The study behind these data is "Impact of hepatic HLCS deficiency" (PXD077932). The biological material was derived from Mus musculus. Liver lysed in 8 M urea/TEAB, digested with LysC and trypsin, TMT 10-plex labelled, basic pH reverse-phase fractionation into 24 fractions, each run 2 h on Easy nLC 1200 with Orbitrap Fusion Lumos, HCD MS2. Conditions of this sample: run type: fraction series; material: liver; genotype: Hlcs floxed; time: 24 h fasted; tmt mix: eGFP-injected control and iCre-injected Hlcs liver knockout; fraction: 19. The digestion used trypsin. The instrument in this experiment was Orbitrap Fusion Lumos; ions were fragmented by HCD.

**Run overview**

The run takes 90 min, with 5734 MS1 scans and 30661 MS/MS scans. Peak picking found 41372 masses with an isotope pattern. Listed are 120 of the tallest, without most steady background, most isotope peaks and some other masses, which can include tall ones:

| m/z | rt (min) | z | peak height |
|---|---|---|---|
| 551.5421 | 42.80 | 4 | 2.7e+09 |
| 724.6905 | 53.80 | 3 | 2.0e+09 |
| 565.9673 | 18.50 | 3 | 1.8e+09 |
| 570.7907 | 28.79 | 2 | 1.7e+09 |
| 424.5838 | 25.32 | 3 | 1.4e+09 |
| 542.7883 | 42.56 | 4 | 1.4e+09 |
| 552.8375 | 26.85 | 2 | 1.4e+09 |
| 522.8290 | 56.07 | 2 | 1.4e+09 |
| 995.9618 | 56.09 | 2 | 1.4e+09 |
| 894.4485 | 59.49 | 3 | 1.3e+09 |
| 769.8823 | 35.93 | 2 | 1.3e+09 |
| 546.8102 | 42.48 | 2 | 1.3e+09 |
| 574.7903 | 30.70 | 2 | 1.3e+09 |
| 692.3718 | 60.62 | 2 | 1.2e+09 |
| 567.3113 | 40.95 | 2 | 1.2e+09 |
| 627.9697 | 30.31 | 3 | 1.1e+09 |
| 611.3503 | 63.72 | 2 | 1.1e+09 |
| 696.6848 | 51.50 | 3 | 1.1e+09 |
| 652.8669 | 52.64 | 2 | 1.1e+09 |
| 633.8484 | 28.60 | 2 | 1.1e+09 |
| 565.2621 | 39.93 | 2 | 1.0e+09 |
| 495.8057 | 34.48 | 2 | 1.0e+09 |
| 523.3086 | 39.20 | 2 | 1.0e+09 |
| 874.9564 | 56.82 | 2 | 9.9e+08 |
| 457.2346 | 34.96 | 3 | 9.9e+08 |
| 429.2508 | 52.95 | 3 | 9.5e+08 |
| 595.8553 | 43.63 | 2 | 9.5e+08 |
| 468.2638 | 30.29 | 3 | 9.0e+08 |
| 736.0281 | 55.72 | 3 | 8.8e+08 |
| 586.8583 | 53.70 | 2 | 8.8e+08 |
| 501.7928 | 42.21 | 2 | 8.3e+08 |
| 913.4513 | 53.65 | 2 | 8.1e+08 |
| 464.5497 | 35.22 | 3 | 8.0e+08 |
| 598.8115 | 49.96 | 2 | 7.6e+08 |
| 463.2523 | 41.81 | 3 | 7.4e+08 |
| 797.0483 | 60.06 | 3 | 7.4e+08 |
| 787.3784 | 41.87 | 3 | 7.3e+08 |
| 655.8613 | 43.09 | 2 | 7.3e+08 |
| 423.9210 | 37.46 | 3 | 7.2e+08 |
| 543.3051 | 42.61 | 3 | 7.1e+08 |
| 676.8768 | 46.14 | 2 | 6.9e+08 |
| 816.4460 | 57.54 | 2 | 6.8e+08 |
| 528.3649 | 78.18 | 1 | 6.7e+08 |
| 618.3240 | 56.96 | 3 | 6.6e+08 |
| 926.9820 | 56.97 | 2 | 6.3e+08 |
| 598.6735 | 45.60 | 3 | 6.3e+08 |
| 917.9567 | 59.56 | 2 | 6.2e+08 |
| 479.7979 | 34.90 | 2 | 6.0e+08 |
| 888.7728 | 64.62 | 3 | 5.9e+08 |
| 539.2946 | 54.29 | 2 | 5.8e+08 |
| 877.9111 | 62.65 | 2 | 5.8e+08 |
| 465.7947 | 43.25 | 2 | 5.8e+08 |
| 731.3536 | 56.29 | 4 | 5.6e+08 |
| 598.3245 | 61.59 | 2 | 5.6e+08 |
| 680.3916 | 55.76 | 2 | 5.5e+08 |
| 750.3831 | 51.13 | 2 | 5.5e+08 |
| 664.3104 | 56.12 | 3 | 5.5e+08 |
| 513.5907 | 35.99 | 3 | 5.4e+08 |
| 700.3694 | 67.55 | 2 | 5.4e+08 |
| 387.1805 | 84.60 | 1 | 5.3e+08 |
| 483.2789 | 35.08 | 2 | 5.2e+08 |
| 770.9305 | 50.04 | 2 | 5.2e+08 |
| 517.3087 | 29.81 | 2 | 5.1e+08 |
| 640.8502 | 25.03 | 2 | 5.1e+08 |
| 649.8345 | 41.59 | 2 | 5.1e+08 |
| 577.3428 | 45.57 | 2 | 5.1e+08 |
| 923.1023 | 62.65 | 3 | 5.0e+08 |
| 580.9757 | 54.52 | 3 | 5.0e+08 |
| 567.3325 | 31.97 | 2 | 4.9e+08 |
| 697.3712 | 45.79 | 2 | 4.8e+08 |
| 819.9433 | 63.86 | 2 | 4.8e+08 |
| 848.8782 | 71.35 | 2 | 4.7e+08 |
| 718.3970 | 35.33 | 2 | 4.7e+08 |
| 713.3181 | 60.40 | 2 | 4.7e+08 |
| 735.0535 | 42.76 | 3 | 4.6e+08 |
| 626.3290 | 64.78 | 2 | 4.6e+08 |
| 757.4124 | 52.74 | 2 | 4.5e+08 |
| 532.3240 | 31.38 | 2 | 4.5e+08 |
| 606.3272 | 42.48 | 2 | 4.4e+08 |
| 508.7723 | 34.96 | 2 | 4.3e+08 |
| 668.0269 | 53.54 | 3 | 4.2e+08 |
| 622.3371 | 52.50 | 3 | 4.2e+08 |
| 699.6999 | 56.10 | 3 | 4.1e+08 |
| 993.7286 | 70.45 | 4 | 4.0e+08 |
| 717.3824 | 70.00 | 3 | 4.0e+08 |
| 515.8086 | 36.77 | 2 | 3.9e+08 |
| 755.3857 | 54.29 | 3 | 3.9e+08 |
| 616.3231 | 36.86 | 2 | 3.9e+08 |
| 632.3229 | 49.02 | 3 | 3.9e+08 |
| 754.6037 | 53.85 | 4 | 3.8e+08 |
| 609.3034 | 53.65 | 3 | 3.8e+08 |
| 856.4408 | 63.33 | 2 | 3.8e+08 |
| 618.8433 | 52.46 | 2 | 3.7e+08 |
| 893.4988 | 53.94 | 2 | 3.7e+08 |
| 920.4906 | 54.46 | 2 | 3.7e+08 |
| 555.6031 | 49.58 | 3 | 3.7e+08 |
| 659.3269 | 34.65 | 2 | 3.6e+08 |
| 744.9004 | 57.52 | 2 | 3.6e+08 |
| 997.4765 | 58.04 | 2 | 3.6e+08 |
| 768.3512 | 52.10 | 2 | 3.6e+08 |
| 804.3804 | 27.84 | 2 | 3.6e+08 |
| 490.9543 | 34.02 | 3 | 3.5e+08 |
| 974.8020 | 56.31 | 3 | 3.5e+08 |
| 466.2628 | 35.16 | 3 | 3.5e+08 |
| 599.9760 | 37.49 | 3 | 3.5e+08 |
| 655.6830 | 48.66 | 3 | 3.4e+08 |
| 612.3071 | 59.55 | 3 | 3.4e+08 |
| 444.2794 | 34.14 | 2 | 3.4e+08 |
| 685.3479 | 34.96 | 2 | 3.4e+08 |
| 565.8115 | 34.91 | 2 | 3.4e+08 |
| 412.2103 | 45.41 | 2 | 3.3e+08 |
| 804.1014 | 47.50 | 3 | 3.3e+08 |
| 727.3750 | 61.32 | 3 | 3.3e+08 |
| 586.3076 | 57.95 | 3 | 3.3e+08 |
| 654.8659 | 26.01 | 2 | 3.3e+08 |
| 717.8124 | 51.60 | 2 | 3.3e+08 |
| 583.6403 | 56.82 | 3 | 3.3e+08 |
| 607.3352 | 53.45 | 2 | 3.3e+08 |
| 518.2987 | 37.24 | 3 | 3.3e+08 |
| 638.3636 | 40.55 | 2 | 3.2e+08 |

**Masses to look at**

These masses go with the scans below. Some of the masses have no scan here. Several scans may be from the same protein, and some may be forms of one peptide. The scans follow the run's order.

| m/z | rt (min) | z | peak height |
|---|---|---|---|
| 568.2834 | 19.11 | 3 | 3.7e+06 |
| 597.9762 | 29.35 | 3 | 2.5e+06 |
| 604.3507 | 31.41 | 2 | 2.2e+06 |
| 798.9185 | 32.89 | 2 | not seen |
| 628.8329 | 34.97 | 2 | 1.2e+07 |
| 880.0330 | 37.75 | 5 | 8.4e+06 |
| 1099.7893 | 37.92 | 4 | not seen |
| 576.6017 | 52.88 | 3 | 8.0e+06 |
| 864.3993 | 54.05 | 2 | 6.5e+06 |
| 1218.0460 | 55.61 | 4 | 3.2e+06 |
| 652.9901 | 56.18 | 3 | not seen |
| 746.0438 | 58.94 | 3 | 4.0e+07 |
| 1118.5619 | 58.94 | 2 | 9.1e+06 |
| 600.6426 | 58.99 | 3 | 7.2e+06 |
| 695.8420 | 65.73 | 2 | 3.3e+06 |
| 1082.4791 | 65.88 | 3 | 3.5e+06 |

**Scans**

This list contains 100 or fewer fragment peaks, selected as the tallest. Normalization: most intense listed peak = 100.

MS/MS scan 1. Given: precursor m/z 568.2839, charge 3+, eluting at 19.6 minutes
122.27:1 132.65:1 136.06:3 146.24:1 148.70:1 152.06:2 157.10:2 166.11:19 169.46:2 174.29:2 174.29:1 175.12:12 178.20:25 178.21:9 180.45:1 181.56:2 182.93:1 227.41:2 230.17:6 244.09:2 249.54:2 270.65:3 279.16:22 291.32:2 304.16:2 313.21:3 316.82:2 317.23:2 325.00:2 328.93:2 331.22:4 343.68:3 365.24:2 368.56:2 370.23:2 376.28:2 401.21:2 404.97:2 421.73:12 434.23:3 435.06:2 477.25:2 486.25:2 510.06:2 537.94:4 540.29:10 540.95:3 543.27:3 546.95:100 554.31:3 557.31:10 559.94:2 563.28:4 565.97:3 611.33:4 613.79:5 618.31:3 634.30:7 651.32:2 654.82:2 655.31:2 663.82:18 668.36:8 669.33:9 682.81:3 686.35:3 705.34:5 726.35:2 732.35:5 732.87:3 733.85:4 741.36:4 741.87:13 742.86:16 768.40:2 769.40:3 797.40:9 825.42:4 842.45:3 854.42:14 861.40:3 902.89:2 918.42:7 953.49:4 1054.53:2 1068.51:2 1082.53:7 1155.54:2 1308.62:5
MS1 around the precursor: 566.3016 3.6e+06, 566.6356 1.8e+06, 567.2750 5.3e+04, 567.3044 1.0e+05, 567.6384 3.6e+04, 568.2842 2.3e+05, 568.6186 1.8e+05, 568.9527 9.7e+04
Labelled peaks:
175.12 → y1 +R
331.22 → y2 +R
166.11 → y2^2+
557.31 → y4 +PE
279.16 → y4^2+
686.35 → y5 +E
343.68 → y5^2+
842.45 → y7 +GV
421.73 → y7^2+
486.25 → y8^2+ +E
543.27 → y10^2+ +GG
663.82 → y13^2+ +GPS
434.23 → b2 +(+229.16)-M(+15.99)G
618.31 → b4 +PS
732.35 → b6 +GG
861.40 → b7 +E
918.42 → b8 +G
313.21 → y2-H2O
540.29 → y4-NH3
270.65 → y4-NH3^2+
669.33 → y5-NH3
768.40 → y6-NH3
825.42 → y7-NH3
953.49 → y8-H2O
477.25 → y8-H2O^2+
1068.51 → y10-NH3
1155.54 → y11-NH3
1308.62 → y13-H2O
654.82 → y13-H2O^2+
655.31 → y13-NH3^2+
370.23 → b2-CH4SO
554.31 → b4-CH4SO
611.33 → b5-CH4SO
668.36 → b6-CH4SO
797.40 → b7-CH4SO
854.42 → b8-CH4SO
1082.53 → b10-CH4SO
546.95 → p-CH4SO^3+
244.09 → GGE internal
230.17 → intact tag
Putative peptide: (+229.16)-M(+15.99)GPSGGEGVEPERR - 99%
Protein: LIM and SH3 domain protein 1 (Lasp1, Q61792)

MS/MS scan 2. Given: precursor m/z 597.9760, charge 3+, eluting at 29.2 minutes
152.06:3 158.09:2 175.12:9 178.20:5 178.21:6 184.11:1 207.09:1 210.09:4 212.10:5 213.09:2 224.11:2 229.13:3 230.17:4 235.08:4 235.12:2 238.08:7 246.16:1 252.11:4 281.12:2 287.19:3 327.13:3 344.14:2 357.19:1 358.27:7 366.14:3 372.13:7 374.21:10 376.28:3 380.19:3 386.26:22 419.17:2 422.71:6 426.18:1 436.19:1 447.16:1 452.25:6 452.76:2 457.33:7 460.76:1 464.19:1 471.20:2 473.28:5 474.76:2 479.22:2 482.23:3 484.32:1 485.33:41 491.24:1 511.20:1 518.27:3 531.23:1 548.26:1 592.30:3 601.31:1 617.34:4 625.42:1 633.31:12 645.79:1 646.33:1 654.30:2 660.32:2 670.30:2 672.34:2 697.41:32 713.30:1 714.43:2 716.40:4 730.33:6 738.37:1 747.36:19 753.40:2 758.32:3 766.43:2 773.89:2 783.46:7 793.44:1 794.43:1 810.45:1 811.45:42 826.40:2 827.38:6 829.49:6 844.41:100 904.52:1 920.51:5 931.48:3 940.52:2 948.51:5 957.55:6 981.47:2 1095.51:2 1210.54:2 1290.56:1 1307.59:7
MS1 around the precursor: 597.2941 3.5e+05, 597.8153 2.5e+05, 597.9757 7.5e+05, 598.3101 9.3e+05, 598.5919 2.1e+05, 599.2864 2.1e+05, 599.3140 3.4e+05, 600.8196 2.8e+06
Labelled peaks:
175.12 → y1 +R
246.16 → y2 +A
374.21 → y4 +GA
473.28 → y5 +V
633.31 → y6 +C(+57.02)
747.36 → y7 +N
844.41 → y8 +P
422.71 → y8^2+
981.47 → y9 +H
491.24 → y9^2+
1095.51 → y10 +N
548.26 → y10^2+
1210.54 → y11 +D
1307.59 → y12 +P
654.30 → y12^2+
287.19 → b1 +(+229.16)-G
386.26 → b2 +V
485.33 → b3 +V
697.41 → b5 +PD
811.45 → b6 +N
948.51 → b7 +H
474.76 → b7^2+
660.32 → b10^2+ +PNC(+57.02)
738.37 → b12^2+ +VG
773.89 → b13^2+ +A
158.09 → y1-NH3
229.13 → y2-NH3
357.19 → y4-NH3
730.33 → y7-NH3
827.38 → y8-NH3
1290.56 → y12-NH3
645.79 → y12-NH3^2+
793.44 → b6-H2O
794.43 → b6-NH3
931.48 → b7-NH3
358.27 → a2
457.33 → a3
783.46 → a6
920.51 → a7
592.30 → p-NH3^3+
184.11 → PN-CO internal
212.10 → PN internal
213.09 → PD internal
224.11 → NH-CO internal
235.12 → HP internal
252.11 → NH internal
327.13 → PDN internal
372.13 → PNC(+57.02) internal
464.19 → PDNH internal
471.20 → PNC(+57.02)V internal
230.17 → intact tag
Putative peptide: (+229.16)-GVVPDNHPNC(+57.02)VGAAR - 99%
Protein: 2-hydroxyacyl-CoA lyase 1 (Hacl1, Q9QXE0)

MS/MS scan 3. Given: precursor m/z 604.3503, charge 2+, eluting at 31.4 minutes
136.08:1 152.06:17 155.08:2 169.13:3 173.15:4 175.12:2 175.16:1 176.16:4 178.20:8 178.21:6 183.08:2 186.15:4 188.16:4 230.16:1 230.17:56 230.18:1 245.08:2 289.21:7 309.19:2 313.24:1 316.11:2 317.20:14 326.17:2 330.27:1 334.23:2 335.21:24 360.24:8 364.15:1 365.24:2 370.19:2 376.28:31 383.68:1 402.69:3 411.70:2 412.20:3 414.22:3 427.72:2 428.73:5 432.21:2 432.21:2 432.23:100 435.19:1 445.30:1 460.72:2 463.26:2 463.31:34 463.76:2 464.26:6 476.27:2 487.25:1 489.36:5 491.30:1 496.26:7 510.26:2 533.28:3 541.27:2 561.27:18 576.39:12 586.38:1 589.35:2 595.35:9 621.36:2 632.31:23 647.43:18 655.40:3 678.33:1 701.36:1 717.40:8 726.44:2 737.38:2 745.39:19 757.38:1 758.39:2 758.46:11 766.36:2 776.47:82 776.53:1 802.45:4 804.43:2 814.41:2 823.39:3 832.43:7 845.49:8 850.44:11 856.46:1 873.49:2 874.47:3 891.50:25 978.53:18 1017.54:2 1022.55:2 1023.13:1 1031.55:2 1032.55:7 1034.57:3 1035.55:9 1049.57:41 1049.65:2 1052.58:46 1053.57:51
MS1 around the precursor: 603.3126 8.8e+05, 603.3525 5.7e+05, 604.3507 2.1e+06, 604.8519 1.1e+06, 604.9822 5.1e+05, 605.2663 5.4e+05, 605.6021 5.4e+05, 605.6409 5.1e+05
Labelled peaks:
376.28 → y1 +K(+229.16)
463.31 → y2 +S
576.39 → y3 +I
647.43 → y4 +A
776.47 → y5 +E
891.50 → y6 +N(+0.98)
317.20 → b1 +(+229.16)-S
432.23 → b2 +N(+0.98)
561.27 → b3 +E
632.31 → b4 +A
745.39 → b5 +I
832.43 → b6 +S
445.30 → y2-H2O
758.46 → y5-H2O
873.49 → y6-H2O
874.47 → y6-NH3
414.22 → b2-H2O
814.41 → b6-H2O
289.21 → a1
533.28 → a3
717.40 → a5
804.43 → a6
595.35 → p-H2O^2+
245.08 → N(+0.98)E internal
316.11 → N(+0.98)EA internal
230.17 → intact tag
Putative peptide: (+229.16)-SN(+0.98)EAISK(+229.16) - 99%
Protein: 2-hydroxyacyl-CoA lyase 1 (Hacl1, Q9QXE0)

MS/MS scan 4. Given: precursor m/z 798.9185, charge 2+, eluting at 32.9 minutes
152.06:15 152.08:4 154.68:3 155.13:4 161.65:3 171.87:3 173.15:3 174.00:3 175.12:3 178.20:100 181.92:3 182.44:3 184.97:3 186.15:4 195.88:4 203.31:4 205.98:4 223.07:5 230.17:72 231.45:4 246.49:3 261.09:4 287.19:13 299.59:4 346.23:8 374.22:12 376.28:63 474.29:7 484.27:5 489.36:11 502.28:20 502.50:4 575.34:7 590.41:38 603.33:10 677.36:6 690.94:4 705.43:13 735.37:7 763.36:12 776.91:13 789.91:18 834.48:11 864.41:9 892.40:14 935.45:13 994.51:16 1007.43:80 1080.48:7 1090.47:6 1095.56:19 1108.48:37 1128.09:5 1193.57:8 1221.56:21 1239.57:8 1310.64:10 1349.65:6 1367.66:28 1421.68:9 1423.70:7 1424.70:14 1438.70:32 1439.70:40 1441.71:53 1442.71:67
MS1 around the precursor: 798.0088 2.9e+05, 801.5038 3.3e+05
Labelled peaks:
376.28 → y1 +K(+229.16)
489.36 → y2 +L
590.41 → y3 +T
705.43 → y4 +D
834.48 → y5 +E
994.51 → y6 +C(+57.02)
1095.56 → y7 +T
1310.64 → y9 +SQ
287.19 → b1 +(+229.16)-G
374.22 → b2 +S
502.28 → b3 +Q
603.33 → b4 +T
763.36 → b5 +C(+57.02)
892.40 → b6 +E
1007.43 → b7 +D
1108.48 → b8 +T
1221.56 → b9 +L
484.27 → b3-H2O
1090.47 → b8-H2O
346.23 → a2
474.29 → a3
575.34 → a4
735.37 → a5
864.41 → a6
1080.48 → a8
1193.57 → a9
789.91 → p-H2O^2+
230.17 → intact tag
Putative peptide: (+229.16)-GSQTC(+57.02)EDTLK(+229.16) - 99%
Protein: Mannose-binding protein A (Mbl1, P39039)

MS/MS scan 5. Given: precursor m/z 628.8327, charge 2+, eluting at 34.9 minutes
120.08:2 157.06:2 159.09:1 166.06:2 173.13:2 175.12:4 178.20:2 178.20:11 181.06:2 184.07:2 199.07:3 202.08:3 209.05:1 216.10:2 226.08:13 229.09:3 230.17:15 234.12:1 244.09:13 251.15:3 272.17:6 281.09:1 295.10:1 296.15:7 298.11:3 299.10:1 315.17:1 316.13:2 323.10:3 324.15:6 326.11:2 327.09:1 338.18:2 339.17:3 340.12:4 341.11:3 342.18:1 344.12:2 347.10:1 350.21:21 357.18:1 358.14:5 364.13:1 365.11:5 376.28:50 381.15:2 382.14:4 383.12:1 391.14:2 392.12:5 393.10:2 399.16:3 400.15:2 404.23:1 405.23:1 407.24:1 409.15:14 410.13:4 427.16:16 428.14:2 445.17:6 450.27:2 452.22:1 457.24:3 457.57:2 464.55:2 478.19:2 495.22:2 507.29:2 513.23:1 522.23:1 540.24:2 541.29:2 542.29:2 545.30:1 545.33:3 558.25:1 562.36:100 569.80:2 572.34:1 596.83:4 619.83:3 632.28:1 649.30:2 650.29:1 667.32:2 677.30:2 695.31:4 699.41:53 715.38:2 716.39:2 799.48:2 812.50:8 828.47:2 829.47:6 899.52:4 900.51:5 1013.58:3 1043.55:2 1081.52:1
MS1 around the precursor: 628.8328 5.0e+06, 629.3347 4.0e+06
Labelled peaks:
376.28 → y1 +K(+229.16)
562.36 → y2 +W
699.41 → y3 +H
812.50 → y4 +I
899.52 → y5 +S
450.27 → y5^2+
1013.58 → y6 +N
507.29 → y6^2+
244.09 → b2 +EN
358.14 → b3 +N
445.17 → b4 +S
558.25 → b5 +I
695.31 → b6 +H
545.33 → y2-NH3
226.08 → b2-H2O
340.12 → b3-H2O
341.11 → b3-NH3
427.16 → b4-H2O
428.14 → b4-NH3
540.24 → b5-H2O
677.30 → b6-H2O
216.10 → a2
667.32 → a6
619.83 → p-H2O^2+
184.07 → NS-H2O internal
202.08 → NS internal
229.09 → NN internal
251.15 → IH internal
296.15 → HW-CO internal
298.11 → NNS-H2O internal
315.17 → NSI internal
316.13 → NNS internal
324.15 → HW internal
338.18 → SIH internal
452.22 → NSIH internal
159.09 → immonium W
230.17 → intact tag
Putative peptide: ENNSIHWK(+229.16) - 99%
Protein: Murinoglobulin-1 (Mug1, P28665)

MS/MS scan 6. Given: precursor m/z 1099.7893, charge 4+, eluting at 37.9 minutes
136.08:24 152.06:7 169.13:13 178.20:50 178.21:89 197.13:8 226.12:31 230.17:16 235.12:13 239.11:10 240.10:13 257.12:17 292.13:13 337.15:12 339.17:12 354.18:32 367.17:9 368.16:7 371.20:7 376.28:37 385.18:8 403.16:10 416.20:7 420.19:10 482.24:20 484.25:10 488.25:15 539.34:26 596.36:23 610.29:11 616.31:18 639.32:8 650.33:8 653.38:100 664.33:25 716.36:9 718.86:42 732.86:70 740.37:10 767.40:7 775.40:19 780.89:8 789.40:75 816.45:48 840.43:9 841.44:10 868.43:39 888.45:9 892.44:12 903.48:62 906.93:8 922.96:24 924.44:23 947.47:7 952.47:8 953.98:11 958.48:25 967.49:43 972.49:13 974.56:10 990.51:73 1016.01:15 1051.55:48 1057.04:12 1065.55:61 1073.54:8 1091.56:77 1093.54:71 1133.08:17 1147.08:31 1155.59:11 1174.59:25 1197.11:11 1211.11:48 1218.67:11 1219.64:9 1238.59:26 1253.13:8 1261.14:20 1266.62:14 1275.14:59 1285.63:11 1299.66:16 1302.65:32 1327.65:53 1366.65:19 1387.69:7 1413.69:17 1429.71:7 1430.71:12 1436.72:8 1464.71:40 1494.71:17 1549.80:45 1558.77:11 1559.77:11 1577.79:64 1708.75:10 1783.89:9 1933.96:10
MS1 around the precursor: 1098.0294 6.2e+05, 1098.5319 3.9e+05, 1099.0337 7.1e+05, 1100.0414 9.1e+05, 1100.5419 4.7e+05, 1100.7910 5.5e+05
Labelled peaks:
376.28 → y1 +K(+229.16)
539.34 → y2 +Y
596.36 → y3 +G
653.38 → y4 +G
816.45 → y5 +Y
903.48 → y6 +S
990.51 → y7 +S
1091.56 → y8 +T
1238.59 → y9 +M(+15.99)
1366.65 → y10 +Q
1494.71 → y11 +Q
924.44 → y14^2+ +PQQ
484.25 → b4
740.37 → b6 +QQ
868.43 → b7 +Q
1093.54 → b9 +PQ
1327.65 → b11 +PH
664.33 → b11^2+
1464.71 → b12 +H
732.86 → b12^2+
1577.79 → b13 +I
789.40 → b13^2+
888.45 → b15^2+ +PT
1933.96 → b17 +SA
967.49 → b17^2+
1016.01 → b18^2+ +P
1065.55 → b19^2+ +V
1147.08 → b20^2+ +Y
1211.11 → b21^2+ +Q
1275.14 → b22^2+ +Q
1387.69 → b24^2+ +PQ
1073.54 → y8-H2O
1174.59 → y9-CH4SO
1302.65 → y10-CH4SO
1430.71 → y11-CH4SO
1558.77 → y12-CH4SO
1783.89 → y14-CH4SO
892.44 → y14-CH4SO^2+
947.47 → b8-H2O
1559.77 → b13-H2O
780.89 → b13-NH3^2+
922.96 → b16-H2O^2+
958.48 → b17-H2O^2+
1057.04 → b19-NH3^2+
1266.62 → b22-NH3^2+
840.43 → a7
1299.66 → a11
1436.72 → a12
1549.80 → a13
169.13 → PV-CO internal
197.13 → PV internal
226.12 → QP internal
235.12 → PH internal
257.12 → QQ internal
292.13 → YQ internal
354.18 → QQP internal
385.18 → QQQ internal
420.19 → YQQ internal
482.24 → QQQP internal
488.25 → PVYQ internal
610.29 → PQQQQ internal
616.31 → PVYQQ internal
136.08 → immonium Y
230.17 → intact tag
Putative peptide: RPTEQQQPQPHHIPTSAPVYQQPQQQQM(+15.99)TSSYGGYK(+229.16) - 99%
Protein: LIM and SH3 domain protein 1 (Lasp1, Q61792)

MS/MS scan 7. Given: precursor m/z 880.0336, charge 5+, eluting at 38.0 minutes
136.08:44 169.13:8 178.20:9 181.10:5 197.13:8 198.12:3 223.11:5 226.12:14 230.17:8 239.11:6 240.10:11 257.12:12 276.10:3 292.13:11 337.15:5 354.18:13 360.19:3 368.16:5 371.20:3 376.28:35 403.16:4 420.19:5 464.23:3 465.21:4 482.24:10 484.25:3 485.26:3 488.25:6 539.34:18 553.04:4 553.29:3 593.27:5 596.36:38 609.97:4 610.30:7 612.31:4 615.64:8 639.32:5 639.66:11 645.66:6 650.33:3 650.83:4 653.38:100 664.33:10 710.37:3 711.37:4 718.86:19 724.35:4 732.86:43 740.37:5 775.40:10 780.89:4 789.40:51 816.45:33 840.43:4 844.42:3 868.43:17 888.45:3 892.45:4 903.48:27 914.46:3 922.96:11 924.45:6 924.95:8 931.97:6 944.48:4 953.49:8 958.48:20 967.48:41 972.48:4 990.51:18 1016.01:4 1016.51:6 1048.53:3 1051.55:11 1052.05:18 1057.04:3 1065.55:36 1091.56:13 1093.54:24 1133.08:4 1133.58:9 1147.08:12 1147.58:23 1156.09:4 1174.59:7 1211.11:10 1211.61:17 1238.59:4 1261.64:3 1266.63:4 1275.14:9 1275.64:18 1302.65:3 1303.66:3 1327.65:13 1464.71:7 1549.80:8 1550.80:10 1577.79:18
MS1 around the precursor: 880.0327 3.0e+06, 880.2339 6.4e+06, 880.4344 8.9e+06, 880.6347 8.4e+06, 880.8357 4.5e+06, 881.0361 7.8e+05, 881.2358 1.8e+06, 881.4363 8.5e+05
Same neutral mass as scan 6, in a different charge state and at about the same time. The peaks in common include scan 6's y3, y4, y5, y6, y7, y8, y9 and y14^2+.
Labelled peaks:
376.28 → y1 +K(+229.16)
539.34 → y2 +Y
596.36 → y3 +G
653.38 → y4 +G
816.45 → y5 +Y
903.48 → y6 +S
990.51 → y7 +S
1091.56 → y8 +T
1238.59 → y9 +M(+15.99)
924.45 → y14^2+
484.25 → b4
612.31 → b5 +Q
740.37 → b6 +Q
868.43 → b7 +Q
1093.54 → b9 +PQ
1327.65 → b11 +PH
664.33 → b11^2+
1464.71 → b12 +H
732.86 → b12^2+
1577.79 → b13 +I
789.40 → b13^2+
888.45 → b15^2+ +PT
931.97 → b16^2+ +S
967.48 → b17^2+ +A
1016.01 → b18^2+ +P
1065.55 → b19^2+ +V
1147.08 → b20^2+ +Y
1211.11 → b21^2+ +Q
1275.14 → b22^2+ +Q
1174.59 → y9-CH4SO
1302.65 → y10-CH4SO
892.45 → y14-CH4SO^2+
724.35 → b12-NH3^2+
780.89 → b13-NH3^2+
922.96 → b16-H2O^2+
958.48 → b17-H2O^2+
1057.04 → b19-NH3^2+
1266.63 → b22-NH3^2+
840.43 → a7
1549.80 → a13
169.13 → PV-CO internal
197.13 → PV internal
198.12 → QP-CO internal
226.12 → QP internal
257.12 → QQ internal
276.10 → QM(+15.99) internal
292.13 → YQ internal
354.18 → QQP internal
360.19 → PVY internal
420.19 → YQQ internal
482.24 → QQQP internal
485.26 → PHHI internal
488.25 → PVYQ internal
610.30 → PQQQQ internal
710.37 → PQPHHI internal
136.08 → immonium Y
230.17 → intact tag
924.95 → y14^2+ isotope
1016.51 → b18^2+ isotope
1147.58 → b20^2+ isotope
1211.61 → b21^2+ isotope
1275.64 → b22^2+ isotope
1303.66 → y10-CH4SO isotope
1550.80 → a13 isotope
Putative peptide: RPTEQQQPQPHHIPTSAPVYQQPQQQQM(+15.99)TSSYGGYK(+229.16) - 98%
Protein: LIM and SH3 domain protein 1 (Lasp1, Q61792)

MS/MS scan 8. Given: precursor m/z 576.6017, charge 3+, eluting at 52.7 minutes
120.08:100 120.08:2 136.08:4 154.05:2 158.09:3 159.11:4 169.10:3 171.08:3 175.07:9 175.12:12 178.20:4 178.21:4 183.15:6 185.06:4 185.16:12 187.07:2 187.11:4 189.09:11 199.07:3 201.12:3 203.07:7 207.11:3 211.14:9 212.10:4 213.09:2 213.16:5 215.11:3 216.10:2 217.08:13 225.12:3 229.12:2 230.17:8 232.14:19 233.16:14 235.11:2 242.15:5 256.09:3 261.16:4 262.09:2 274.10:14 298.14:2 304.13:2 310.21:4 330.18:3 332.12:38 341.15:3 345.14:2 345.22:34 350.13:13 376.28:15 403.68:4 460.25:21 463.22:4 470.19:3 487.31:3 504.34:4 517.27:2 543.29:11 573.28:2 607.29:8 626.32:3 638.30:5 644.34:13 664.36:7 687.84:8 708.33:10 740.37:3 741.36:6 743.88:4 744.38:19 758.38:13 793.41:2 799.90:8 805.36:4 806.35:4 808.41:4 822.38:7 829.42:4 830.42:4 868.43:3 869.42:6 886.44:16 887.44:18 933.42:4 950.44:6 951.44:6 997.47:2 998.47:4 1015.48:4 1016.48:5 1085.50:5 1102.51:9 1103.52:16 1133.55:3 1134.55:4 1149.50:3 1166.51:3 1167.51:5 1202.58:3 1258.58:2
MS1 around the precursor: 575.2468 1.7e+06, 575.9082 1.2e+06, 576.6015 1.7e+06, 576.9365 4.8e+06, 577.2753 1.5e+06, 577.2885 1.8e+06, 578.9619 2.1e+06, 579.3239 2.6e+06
Labelled peaks:
175.12 → y1 +R
232.14 → y2 +G
345.22 → y3 +I
460.25 → y4 +D
607.29 → y5 +M(+15.99)
708.33 → y6 +T
822.38 → y7 +N
950.44 → y9 +GA
1166.51 → y11 +SE
203.07 → b2 +DS
350.13 → b3 +F
463.22 → b4 +I
158.09 → y1-NH3
215.11 → y2-NH3
543.29 → y5-CH4SO
644.34 → y6-CH4SO
758.38 → y7-CH4SO
805.36 → y7-NH3
829.42 → y8-CH4SO
886.44 → y9-CH4SO
933.42 → y9-NH3
1015.48 → y10-CH4SO
1102.51 → y11-CH4SO
185.06 → b2-H2O
332.12 → b3-H2O
175.07 → a2
159.11 → VS-CO internal
169.10 → VS-H2O internal
185.16 → IV-CO internal
187.07 → EG internal
187.11 → VS internal
189.09 → SE-CO internal
199.07 → SE-H2O internal
201.12 → DI-CO internal
207.11 → SF-CO internal
213.16 → IV internal
216.10 → NT internal
217.08 → SE internal
229.12 → DI internal
233.16 → FI-CO internal
235.11 → SF internal
256.09 → SEG-H2O internal
261.16 → FI internal
274.10 → SEG internal
345.14 → SEGA internal
120.08 → immonium F
806.35 → y7-NH3 isotope
830.42 → y8-CH4SO isotope
887.44 → y9-CH4SO isotope
951.44 → y9 isotope
Putative peptide: DSFIVSEGANTM(+15.99)DIGR - 99%
Protein: 2-hydroxyacyl-CoA lyase 1 (Hacl1, Q9QXE0)

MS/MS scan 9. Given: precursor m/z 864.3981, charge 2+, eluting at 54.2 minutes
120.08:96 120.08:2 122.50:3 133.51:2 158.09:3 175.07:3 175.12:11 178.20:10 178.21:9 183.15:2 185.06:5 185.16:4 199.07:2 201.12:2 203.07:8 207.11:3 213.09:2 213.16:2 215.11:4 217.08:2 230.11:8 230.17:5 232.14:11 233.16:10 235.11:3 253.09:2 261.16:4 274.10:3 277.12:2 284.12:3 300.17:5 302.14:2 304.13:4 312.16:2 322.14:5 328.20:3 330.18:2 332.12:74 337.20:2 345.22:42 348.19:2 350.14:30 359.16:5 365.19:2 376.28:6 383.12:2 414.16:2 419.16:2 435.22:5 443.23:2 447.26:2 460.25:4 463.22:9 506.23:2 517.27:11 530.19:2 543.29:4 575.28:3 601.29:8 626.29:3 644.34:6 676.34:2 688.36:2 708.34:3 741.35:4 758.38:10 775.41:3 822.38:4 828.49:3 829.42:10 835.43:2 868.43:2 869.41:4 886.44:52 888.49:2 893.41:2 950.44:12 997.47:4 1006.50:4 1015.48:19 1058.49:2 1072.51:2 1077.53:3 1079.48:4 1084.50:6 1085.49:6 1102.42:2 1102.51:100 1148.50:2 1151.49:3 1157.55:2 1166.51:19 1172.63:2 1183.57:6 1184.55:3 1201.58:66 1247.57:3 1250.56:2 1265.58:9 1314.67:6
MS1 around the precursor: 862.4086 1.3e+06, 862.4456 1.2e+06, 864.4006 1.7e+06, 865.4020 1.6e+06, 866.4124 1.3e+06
The same neutral mass as scan 8, in a different charge state, but 2 min later. The peaks in common include scan 8's y1, y2, y3, y4, y6, y7, y9 and y11.
Labelled peaks:
175.12 → y1 +R
232.14 → y2 +G
345.22 → y3 +I
460.25 → y4 +D
708.34 → y6 +TM(+15.99)
822.38 → y7 +N
893.41 → y8 +A
950.44 → y9 +G
1079.48 → y10 +E
1166.51 → y11 +S
1265.58 → y12 +V
203.07 → b2 +DS
350.14 → b3 +F
463.22 → b4 +I
158.09 → y1-NH3
215.11 → y2-NH3
328.20 → y3-NH3
443.23 → y4-NH3
543.29 → y5-CH4SO
644.34 → y6-CH4SO
758.38 → y7-CH4SO
829.42 → y8-CH4SO
886.44 → y9-CH4SO
1015.48 → y10-CH4SO
1102.51 → y11-CH4SO
1148.50 → y11-H2O
1201.58 → y12-CH4SO
1247.57 → y12-H2O
1314.67 → y13-CH4SO
185.06 → b2-H2O
332.12 → b3-H2O
175.07 → a2
322.14 → a3
435.22 → a4
185.16 → IV-CO internal
199.07 → SE-H2O internal
207.11 → SF-CO internal
213.16 → IV internal
217.08 → SE internal
233.16 → FI-CO internal
235.11 → SF internal
261.16 → FI internal
274.10 → SEG internal
330.18 → SFI-H2O internal
348.19 → SFI internal
447.26 → SFIV internal
120.08 → immonium F
Putative peptide: DSFIVSEGANTM(+15.99)DIGR - 99%
Protein: 2-hydroxyacyl-CoA lyase 1 (Hacl1, Q9QXE0)

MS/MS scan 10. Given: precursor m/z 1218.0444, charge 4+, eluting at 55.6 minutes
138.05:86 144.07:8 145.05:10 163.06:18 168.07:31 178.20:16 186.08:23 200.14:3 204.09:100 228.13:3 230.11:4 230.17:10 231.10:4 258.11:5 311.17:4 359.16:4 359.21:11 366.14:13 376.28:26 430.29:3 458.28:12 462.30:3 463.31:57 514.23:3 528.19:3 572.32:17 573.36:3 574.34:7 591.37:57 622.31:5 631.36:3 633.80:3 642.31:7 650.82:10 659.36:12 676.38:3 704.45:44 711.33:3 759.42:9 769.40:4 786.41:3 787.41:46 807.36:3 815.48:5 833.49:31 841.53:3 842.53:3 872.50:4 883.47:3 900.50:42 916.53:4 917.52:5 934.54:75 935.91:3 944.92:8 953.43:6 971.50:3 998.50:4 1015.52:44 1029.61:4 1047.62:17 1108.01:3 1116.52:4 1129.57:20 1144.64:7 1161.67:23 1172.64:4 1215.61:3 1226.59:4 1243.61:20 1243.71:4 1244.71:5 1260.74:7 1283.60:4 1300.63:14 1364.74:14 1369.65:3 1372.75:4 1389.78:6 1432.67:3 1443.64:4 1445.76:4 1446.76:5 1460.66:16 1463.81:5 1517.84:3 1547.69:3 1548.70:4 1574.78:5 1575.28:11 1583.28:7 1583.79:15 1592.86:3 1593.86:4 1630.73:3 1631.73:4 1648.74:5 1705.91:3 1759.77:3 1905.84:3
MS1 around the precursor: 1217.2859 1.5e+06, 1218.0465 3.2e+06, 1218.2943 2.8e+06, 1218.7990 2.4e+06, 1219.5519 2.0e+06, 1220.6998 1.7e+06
Labelled peaks: no ion series assigned
Putative peptide: no confident match

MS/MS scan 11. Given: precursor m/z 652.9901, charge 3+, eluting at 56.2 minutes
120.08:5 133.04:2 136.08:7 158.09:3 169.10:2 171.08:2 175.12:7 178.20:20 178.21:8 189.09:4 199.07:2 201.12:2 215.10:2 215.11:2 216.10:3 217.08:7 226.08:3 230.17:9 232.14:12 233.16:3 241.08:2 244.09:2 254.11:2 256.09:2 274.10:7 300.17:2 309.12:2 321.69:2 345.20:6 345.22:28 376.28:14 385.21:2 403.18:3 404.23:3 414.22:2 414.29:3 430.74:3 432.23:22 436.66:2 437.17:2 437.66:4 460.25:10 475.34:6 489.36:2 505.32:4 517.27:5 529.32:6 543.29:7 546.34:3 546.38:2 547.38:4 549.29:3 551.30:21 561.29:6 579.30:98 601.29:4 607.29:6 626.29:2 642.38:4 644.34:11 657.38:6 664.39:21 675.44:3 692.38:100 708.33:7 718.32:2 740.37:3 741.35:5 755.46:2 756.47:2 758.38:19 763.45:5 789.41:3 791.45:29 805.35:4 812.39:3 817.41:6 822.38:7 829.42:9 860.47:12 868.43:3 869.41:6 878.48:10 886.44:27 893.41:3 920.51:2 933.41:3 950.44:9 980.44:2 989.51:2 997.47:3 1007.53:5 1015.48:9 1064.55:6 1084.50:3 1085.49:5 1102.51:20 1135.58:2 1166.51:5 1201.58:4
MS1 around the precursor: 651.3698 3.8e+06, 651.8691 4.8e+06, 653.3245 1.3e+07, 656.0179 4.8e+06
Relative to scan 8, the neutral mass is about 229.17 Da heavier. Recurring here: scan 8's y2, y3, y4, y5, y6, y7, y9 and y11. Moved by the same mass: scan 8's b2 to 432.23, b3 to 579.30, b4 to 692.38.
Labelled peaks:
175.12 → y1 +R
232.14 → y2 +G
345.22 → y3 +I
460.25 → y4 +D
607.29 → y5 +M(+15.99)
708.33 → y6 +T
822.38 → y7 +N
893.41 → y8 +A
950.44 → y9 +G
1166.51 → y11 +SE
345.20 → b1 +(+229.16)-D
432.23 → b2 +S
579.30 → b3 +F
692.38 → b4 +I
791.45 → b5 +V
878.48 → b6 +S
1007.53 → b7 +E
1064.55 → b8 +G
1135.58 → b9 +A
158.09 → y1-NH3
215.11 → y2-NH3
543.29 → y5-CH4SO
644.34 → y6-CH4SO
758.38 → y7-CH4SO
805.35 → y7-NH3
403.18 → y7-NH3^2+
829.42 → y8-CH4SO
886.44 → y9-CH4SO
933.41 → y9-NH3
1015.48 → y10-CH4SO
1102.51 → y11-CH4SO
1201.58 → y12-CH4SO
414.22 → b2-H2O
561.29 → b3-H2O
860.47 → b6-H2O
989.51 → b7-H2O
404.23 → a2
551.30 → a3
664.39 → a4
763.45 → a5
189.09 → SE-CO internal
199.07 → SE-H2O internal
216.10 → NT internal
217.08 → SE internal
256.09 → SEG-H2O internal
274.10 → SEG internal
120.08 → immonium F
230.17 → intact tag
Putative peptide: (+229.16)-DSFIVSEGANTM(+15.99)DIGR - 99%
Protein: 2-hydroxyacyl-CoA lyase 1 (Hacl1, Q9QXE0)

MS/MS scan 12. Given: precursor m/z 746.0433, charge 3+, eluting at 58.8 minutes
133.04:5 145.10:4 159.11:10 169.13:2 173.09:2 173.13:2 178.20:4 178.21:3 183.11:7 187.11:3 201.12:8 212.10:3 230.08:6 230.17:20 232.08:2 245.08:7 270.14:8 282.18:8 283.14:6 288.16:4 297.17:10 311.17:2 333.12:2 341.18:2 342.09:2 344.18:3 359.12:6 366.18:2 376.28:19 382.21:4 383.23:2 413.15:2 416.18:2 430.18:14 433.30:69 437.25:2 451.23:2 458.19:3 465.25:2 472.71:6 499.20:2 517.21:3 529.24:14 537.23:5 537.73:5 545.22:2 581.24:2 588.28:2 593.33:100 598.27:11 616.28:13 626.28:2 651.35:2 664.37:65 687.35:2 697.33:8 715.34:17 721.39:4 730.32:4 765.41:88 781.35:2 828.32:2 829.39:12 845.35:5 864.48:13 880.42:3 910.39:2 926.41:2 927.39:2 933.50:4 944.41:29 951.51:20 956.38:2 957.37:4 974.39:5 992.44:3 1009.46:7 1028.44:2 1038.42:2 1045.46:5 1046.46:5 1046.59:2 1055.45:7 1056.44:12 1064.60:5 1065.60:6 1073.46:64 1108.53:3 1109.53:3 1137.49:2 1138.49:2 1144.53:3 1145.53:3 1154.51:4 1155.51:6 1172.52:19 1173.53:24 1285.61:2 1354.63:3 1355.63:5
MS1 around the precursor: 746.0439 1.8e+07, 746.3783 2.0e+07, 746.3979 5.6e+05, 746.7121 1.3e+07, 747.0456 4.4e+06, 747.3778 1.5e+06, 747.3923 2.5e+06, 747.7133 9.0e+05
Labelled peaks:
376.28 → y1 +K(+229.16)
433.30 → y2 +G
593.33 → y3 +C(+57.02)
297.17 → y3^2+
664.37 → y4 +A
765.41 → y5 +T
864.48 → y6 +V
951.51 → y7 +S
1064.60 → y8 +L
311.17 → b3 +VPN
382.21 → b4 +A
529.24 → b5 +M(+15.99)
616.28 → b6 +S
715.34 → b7 +V
829.39 → b8 +N
944.41 → b9 +D
1073.46 → b10 +E
1172.52 → b11 +V
1285.61 → b12 +L
933.50 → y7-H2O
1046.59 → y8-H2O
465.25 → b5-CH4SO
598.27 → b6-H2O
651.35 → b7-CH4SO
697.33 → b7-H2O
880.42 → b9-CH4SO
926.41 → b9-H2O
927.39 → b9-NH3
1009.46 → b10-CH4SO
1055.45 → b10-H2O
1056.44 → b10-NH3
1108.53 → b11-CH4SO
1154.51 → b11-H2O
1155.51 → b11-NH3
1354.63 → b13-H2O
169.13 → a2
588.28 → a6
687.35 → a7
1045.46 → a10
1144.53 → a11
145.10 → TA-CO internal
159.11 → SV-CO internal
173.09 → TA internal
173.13 → LS-CO internal
183.11 → LS-H2O internal
187.11 → SV internal
201.12 → LS internal
212.10 → PN internal
230.08 → ND internal
232.08 → AC(+57.02) internal
245.08 → DE internal
270.14 → SVT-H2O internal
283.14 → PNA internal
288.16 → SVT internal
333.12 → NAM(+15.99) internal
359.12 → NDE internal
416.18 → SVND internal
430.18 → PNAM(+15.99) internal
458.19 → VNDE internal
517.21 → PNAM(+15.99)S internal
133.04 → immonium C(cam)
230.17 → intact tag
1046.46 → a10 isotope
1065.60 → y8 isotope
1109.53 → b11-CH4SO isotope
1145.53 → a11 isotope
1173.53 → b11 isotope
1355.63 → b13-H2O isotope
Putative peptide: VPNAM(+15.99)SVNDEVLSVTAC(+57.02)GK(+229.16) - 98%
Protein: Murinoglobulin-1 (Mug1, P28665)

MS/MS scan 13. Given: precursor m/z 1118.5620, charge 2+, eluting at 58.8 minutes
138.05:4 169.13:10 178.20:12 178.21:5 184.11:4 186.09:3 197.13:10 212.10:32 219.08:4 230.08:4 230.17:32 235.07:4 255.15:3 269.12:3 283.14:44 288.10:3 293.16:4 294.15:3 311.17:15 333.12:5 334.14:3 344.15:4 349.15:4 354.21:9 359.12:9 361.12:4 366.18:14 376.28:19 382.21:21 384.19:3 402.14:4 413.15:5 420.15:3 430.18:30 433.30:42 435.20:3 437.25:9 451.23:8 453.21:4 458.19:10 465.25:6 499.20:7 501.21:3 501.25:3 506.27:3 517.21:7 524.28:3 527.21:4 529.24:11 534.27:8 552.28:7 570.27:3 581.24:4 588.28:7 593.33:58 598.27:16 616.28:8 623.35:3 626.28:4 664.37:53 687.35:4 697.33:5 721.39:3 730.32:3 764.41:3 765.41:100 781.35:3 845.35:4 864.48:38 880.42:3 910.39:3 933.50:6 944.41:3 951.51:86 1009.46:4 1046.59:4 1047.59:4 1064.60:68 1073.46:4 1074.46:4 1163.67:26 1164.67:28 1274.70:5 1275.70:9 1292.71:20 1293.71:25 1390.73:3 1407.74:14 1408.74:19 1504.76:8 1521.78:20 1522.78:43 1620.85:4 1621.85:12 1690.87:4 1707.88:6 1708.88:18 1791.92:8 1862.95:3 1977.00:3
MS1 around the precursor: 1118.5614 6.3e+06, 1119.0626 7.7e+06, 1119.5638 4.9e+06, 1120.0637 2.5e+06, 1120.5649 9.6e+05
Same neutral mass as scan 12, in a different charge state and at about the same time. The peaks in common include scan 12's y1, y2, y3, y4, y5, y6, y7 and y8.
Labelled peaks:
376.28 → y1 +K(+229.16)
433.30 → y2 +G
593.33 → y3 +C(+57.02)
664.37 → y4 +A
765.41 → y5 +T
864.48 → y6 +V
951.51 → y7 +S
1064.60 → y8 +L
1163.67 → y9 +V
1292.71 → y10 +E
1407.74 → y11 +D
1521.78 → y12 +N
1620.85 → y13 +V
1707.88 → y14 +S
197.13 → b2 +VP
311.17 → b3 +N
382.21 → b4 +A
529.24 → b5 +M(+15.99)
616.28 → b6 +S
944.41 → b9 +VND
1073.46 → b10 +E
933.50 → y7-H2O
1046.59 → y8-H2O
1274.70 → y10-H2O
1504.76 → y12-NH3
293.16 → b3-H2O
294.15 → b3-NH3
465.25 → b5-CH4SO
552.28 → b6-CH4SO
598.27 → b6-H2O
697.33 → b7-H2O
880.42 → b9-CH4SO
1009.46 → b10-CH4SO
169.13 → a2
354.21 → a4
501.25 → a5
588.28 → a6
184.11 → PN-CO internal
186.09 → NA internal
212.10 → PN internal
219.08 → AM(+15.99) internal
230.08 → ND internal
235.07 → M(+15.99)S internal
283.14 → PNA internal
333.12 → NAM(+15.99) internal
334.14 → M(+15.99)SV internal
344.15 → DEV internal
359.12 → NDE internal
420.15 → NAM(+15.99)S internal
430.18 → PNAM(+15.99) internal
458.19 → VNDE internal
517.21 → PNAM(+15.99)S internal
230.17 → intact tag
1047.59 → y8-H2O isotope
1074.46 → b10 isotope
1164.67 → y9 isotope
1293.71 → y10 isotope
1408.74 → y11 isotope
Putative peptide: VPNAM(+15.99)SVNDEVLSVTAC(+57.02)GK(+229.16) - 99%
Protein: Murinoglobulin-1 (Mug1, P28665)

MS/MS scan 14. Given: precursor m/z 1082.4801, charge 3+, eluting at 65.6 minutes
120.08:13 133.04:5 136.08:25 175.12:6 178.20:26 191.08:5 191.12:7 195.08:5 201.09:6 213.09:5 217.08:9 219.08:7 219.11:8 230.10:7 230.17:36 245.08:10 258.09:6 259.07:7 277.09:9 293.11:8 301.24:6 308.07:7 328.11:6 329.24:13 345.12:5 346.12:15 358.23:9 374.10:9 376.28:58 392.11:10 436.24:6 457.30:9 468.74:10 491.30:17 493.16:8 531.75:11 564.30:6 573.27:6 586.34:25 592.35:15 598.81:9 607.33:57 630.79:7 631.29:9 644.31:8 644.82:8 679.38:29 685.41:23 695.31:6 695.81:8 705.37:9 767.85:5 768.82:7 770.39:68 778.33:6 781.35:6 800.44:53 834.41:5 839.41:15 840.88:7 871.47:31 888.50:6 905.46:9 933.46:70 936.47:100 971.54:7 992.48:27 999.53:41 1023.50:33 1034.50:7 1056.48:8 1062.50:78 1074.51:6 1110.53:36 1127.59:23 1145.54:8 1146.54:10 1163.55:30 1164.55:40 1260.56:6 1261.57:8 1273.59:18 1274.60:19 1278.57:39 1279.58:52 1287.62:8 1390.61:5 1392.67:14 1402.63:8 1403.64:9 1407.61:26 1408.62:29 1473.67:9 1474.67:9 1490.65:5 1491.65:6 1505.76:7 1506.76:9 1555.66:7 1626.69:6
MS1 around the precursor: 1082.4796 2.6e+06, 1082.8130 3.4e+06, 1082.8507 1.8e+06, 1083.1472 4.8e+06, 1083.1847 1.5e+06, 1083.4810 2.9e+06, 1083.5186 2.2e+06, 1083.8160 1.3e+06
Labelled peaks:
376.28 → y1 +K(+229.16)
491.30 → y2 +D
592.35 → y3 +T
679.38 → y4 +S
839.41 → y5 +C(+57.02)
936.47 → y6 +P
468.74 → y6^2+
1023.50 → y7 +S
1110.53 → y8 +S
1273.59 → y9 +Y
1402.63 → y10 +E
1473.67 → y11 +A
329.24 → b1 +(+229.16)-V
607.33 → b3 +YD
770.39 → b4 +Y
933.46 → b5 +Y
1062.50 → b6 +E
1163.55 → b7 +T
1278.57 → b8 +D
1407.61 → b9 +E
1145.54 → b7-H2O
1260.56 → b8-H2O
1490.65 → b10-CH4SO
301.24 → a1
905.46 → a5
1034.50 → a6
191.08 → M(+15.99)A-CO internal
191.12 → AF-CO internal
201.09 → AE internal
217.08 → TD internal
219.08 → M(+15.99)A internal
219.11 → AF internal
230.10 → PC(+57.02)-CO internal
245.08 → DE internal
258.09 → PC(+57.02) internal
259.07 → EM(+15.99)-H2O internal
277.09 → EM(+15.99) internal
293.11 → YE internal
328.11 → ETD-H2O internal
345.12 → SPC(+57.02) internal
346.12 → ETD internal
374.10 → DEM(+15.99)-H2O internal
392.11 → DEM(+15.99) internal
493.16 → TDEM(+15.99) internal
120.08 → immonium F
133.04 → immonium C(cam)
136.08 → immonium Y
230.17 → intact tag
1146.54 → b7-H2O isotope
1164.55 → b7 isotope
1261.57 → b8-H2O isotope
1274.60 → y9 isotope
1279.58 → b8 isotope
1403.64 → y10 isotope
1408.62 → b9 isotope
1474.67 → y11 isotope
1491.65 → b10-CH4SO isotope
Putative peptide: (+229.16)-VYDYYETDEM(+15.99)AFAEYSSPC(+57.02)STDK(+229.16) - 99%
Protein: Murinoglobulin-1 (Mug1, P28665)

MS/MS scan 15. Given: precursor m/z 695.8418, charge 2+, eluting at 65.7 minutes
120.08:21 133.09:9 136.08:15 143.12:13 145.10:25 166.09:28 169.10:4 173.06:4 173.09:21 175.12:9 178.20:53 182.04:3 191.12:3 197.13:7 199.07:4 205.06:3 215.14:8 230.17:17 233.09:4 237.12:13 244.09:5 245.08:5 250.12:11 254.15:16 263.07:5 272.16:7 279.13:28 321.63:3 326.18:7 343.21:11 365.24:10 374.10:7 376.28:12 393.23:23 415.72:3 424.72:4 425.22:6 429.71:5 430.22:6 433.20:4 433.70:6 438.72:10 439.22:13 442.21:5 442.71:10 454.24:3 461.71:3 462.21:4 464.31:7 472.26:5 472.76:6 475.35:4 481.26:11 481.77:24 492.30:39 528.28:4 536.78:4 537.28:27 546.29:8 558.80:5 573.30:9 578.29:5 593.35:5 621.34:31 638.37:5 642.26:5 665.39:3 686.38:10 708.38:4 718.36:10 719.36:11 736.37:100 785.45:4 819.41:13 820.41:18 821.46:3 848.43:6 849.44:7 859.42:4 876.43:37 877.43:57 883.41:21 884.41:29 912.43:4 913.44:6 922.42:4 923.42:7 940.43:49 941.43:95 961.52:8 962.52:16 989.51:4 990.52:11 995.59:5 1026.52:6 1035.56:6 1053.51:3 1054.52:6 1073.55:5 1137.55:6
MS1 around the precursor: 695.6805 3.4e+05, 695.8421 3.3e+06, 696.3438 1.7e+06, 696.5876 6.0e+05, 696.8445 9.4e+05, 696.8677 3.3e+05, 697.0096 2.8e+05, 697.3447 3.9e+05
Labelled peaks:
166.09 → y1 +F
237.12 → y2 +A
393.23 → b1 +(+229.16)-Y
492.30 → b2 +V
621.34 → b3 +E
736.37 → b4 +D
883.41 → b5 +M(+15.99)
940.43 → b6 +G
1053.51 → b7 +L
718.36 → b4-H2O
819.41 → b5-CH4SO
876.43 → b6-CH4SO
922.42 → b6-H2O
989.51 → b7-CH4SO
365.24 → a1
464.31 → a2
593.35 → a3
708.38 → a4
912.43 → a6
254.15 → GLT-H2O internal
272.16 → GLT internal
120.08 → immonium F
136.08 → immonium Y
230.17 → intact tag
Putative peptide: (+229.16)-YVEDM(+15.99)GLTAF - 99%
Protein: Murinoglobulin-1 (Mug1, P28665)

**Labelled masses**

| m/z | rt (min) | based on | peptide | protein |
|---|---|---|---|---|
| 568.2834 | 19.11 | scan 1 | (+229.16)-M(+15.99)GPSGGEGVEPERR | Lasp1 |
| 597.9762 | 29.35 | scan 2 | (+229.16)-GVVPDNHPNC(+57.02)VGAAR | Hacl1 |
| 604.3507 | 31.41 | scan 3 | (+229.16)-SN(+0.98)EAISK(+229.16) | Hacl1 |
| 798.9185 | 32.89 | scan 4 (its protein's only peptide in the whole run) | (+229.16)-GSQTC(+57.02)EDTLK(+229.16) | Mbl1 (rests on one peptide) |
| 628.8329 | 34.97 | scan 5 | ENNSIHWK(+229.16) | Mug1 |
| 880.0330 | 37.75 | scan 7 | RPTEQQQPQPHHIPTSAPVYQQPQQQQM(+15.99)TSSYGGYK(+229.16) | Lasp1 |
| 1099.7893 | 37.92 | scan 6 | RPTEQQQPQPHHIPTSAPVYQQPQQQQM(+15.99)TSSYGGYK(+229.16) | Lasp1 |
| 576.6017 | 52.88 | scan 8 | DSFIVSEGANTM(+15.99)DIGR | Hacl1 |
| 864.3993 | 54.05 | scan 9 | DSFIVSEGANTM(+15.99)DIGR | Hacl1 |
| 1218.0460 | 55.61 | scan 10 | unknown | - |
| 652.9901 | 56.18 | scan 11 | (+229.16)-DSFIVSEGANTM(+15.99)DIGR | Hacl1 |
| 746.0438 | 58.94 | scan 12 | VPNAM(+15.99)SVNDEVLSVTAC(+57.02)GK(+229.16) | Mug1 |
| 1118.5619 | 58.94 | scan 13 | VPNAM(+15.99)SVNDEVLSVTAC(+57.02)GK(+229.16) | Mug1 |
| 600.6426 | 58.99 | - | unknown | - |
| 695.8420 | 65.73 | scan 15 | (+229.16)-YVEDM(+15.99)GLTAF | Mug1 |
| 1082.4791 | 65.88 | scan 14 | (+229.16)-VYDYYETDEM(+15.99)AFAEYSSPC(+57.02)STDK(+229.16) | Mug1 |

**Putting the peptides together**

- Scans 1, 6 and 7: 2 peptides of LIM and SH3 domain protein 1 (Lasp1, Q61792). These scans cover residues 131-144 and 154-189 of its 263 residues.
- Scans 2, 3, 8, 9 and 11: 3 peptides of 2-hydroxyacyl-CoA lyase 1 (Hacl1, Q9QXE0). These scans cover residues 255-269, 362-368 and 394-409 of its 581 residues.
- Scans 5, 12, 13, 14 and 15: 4 peptides of Murinoglobulin-1 (Mug1, P28665). These scans cover residues 235-253, 660-669, 1179-1186 and 1451-1473 of its 1476 residues.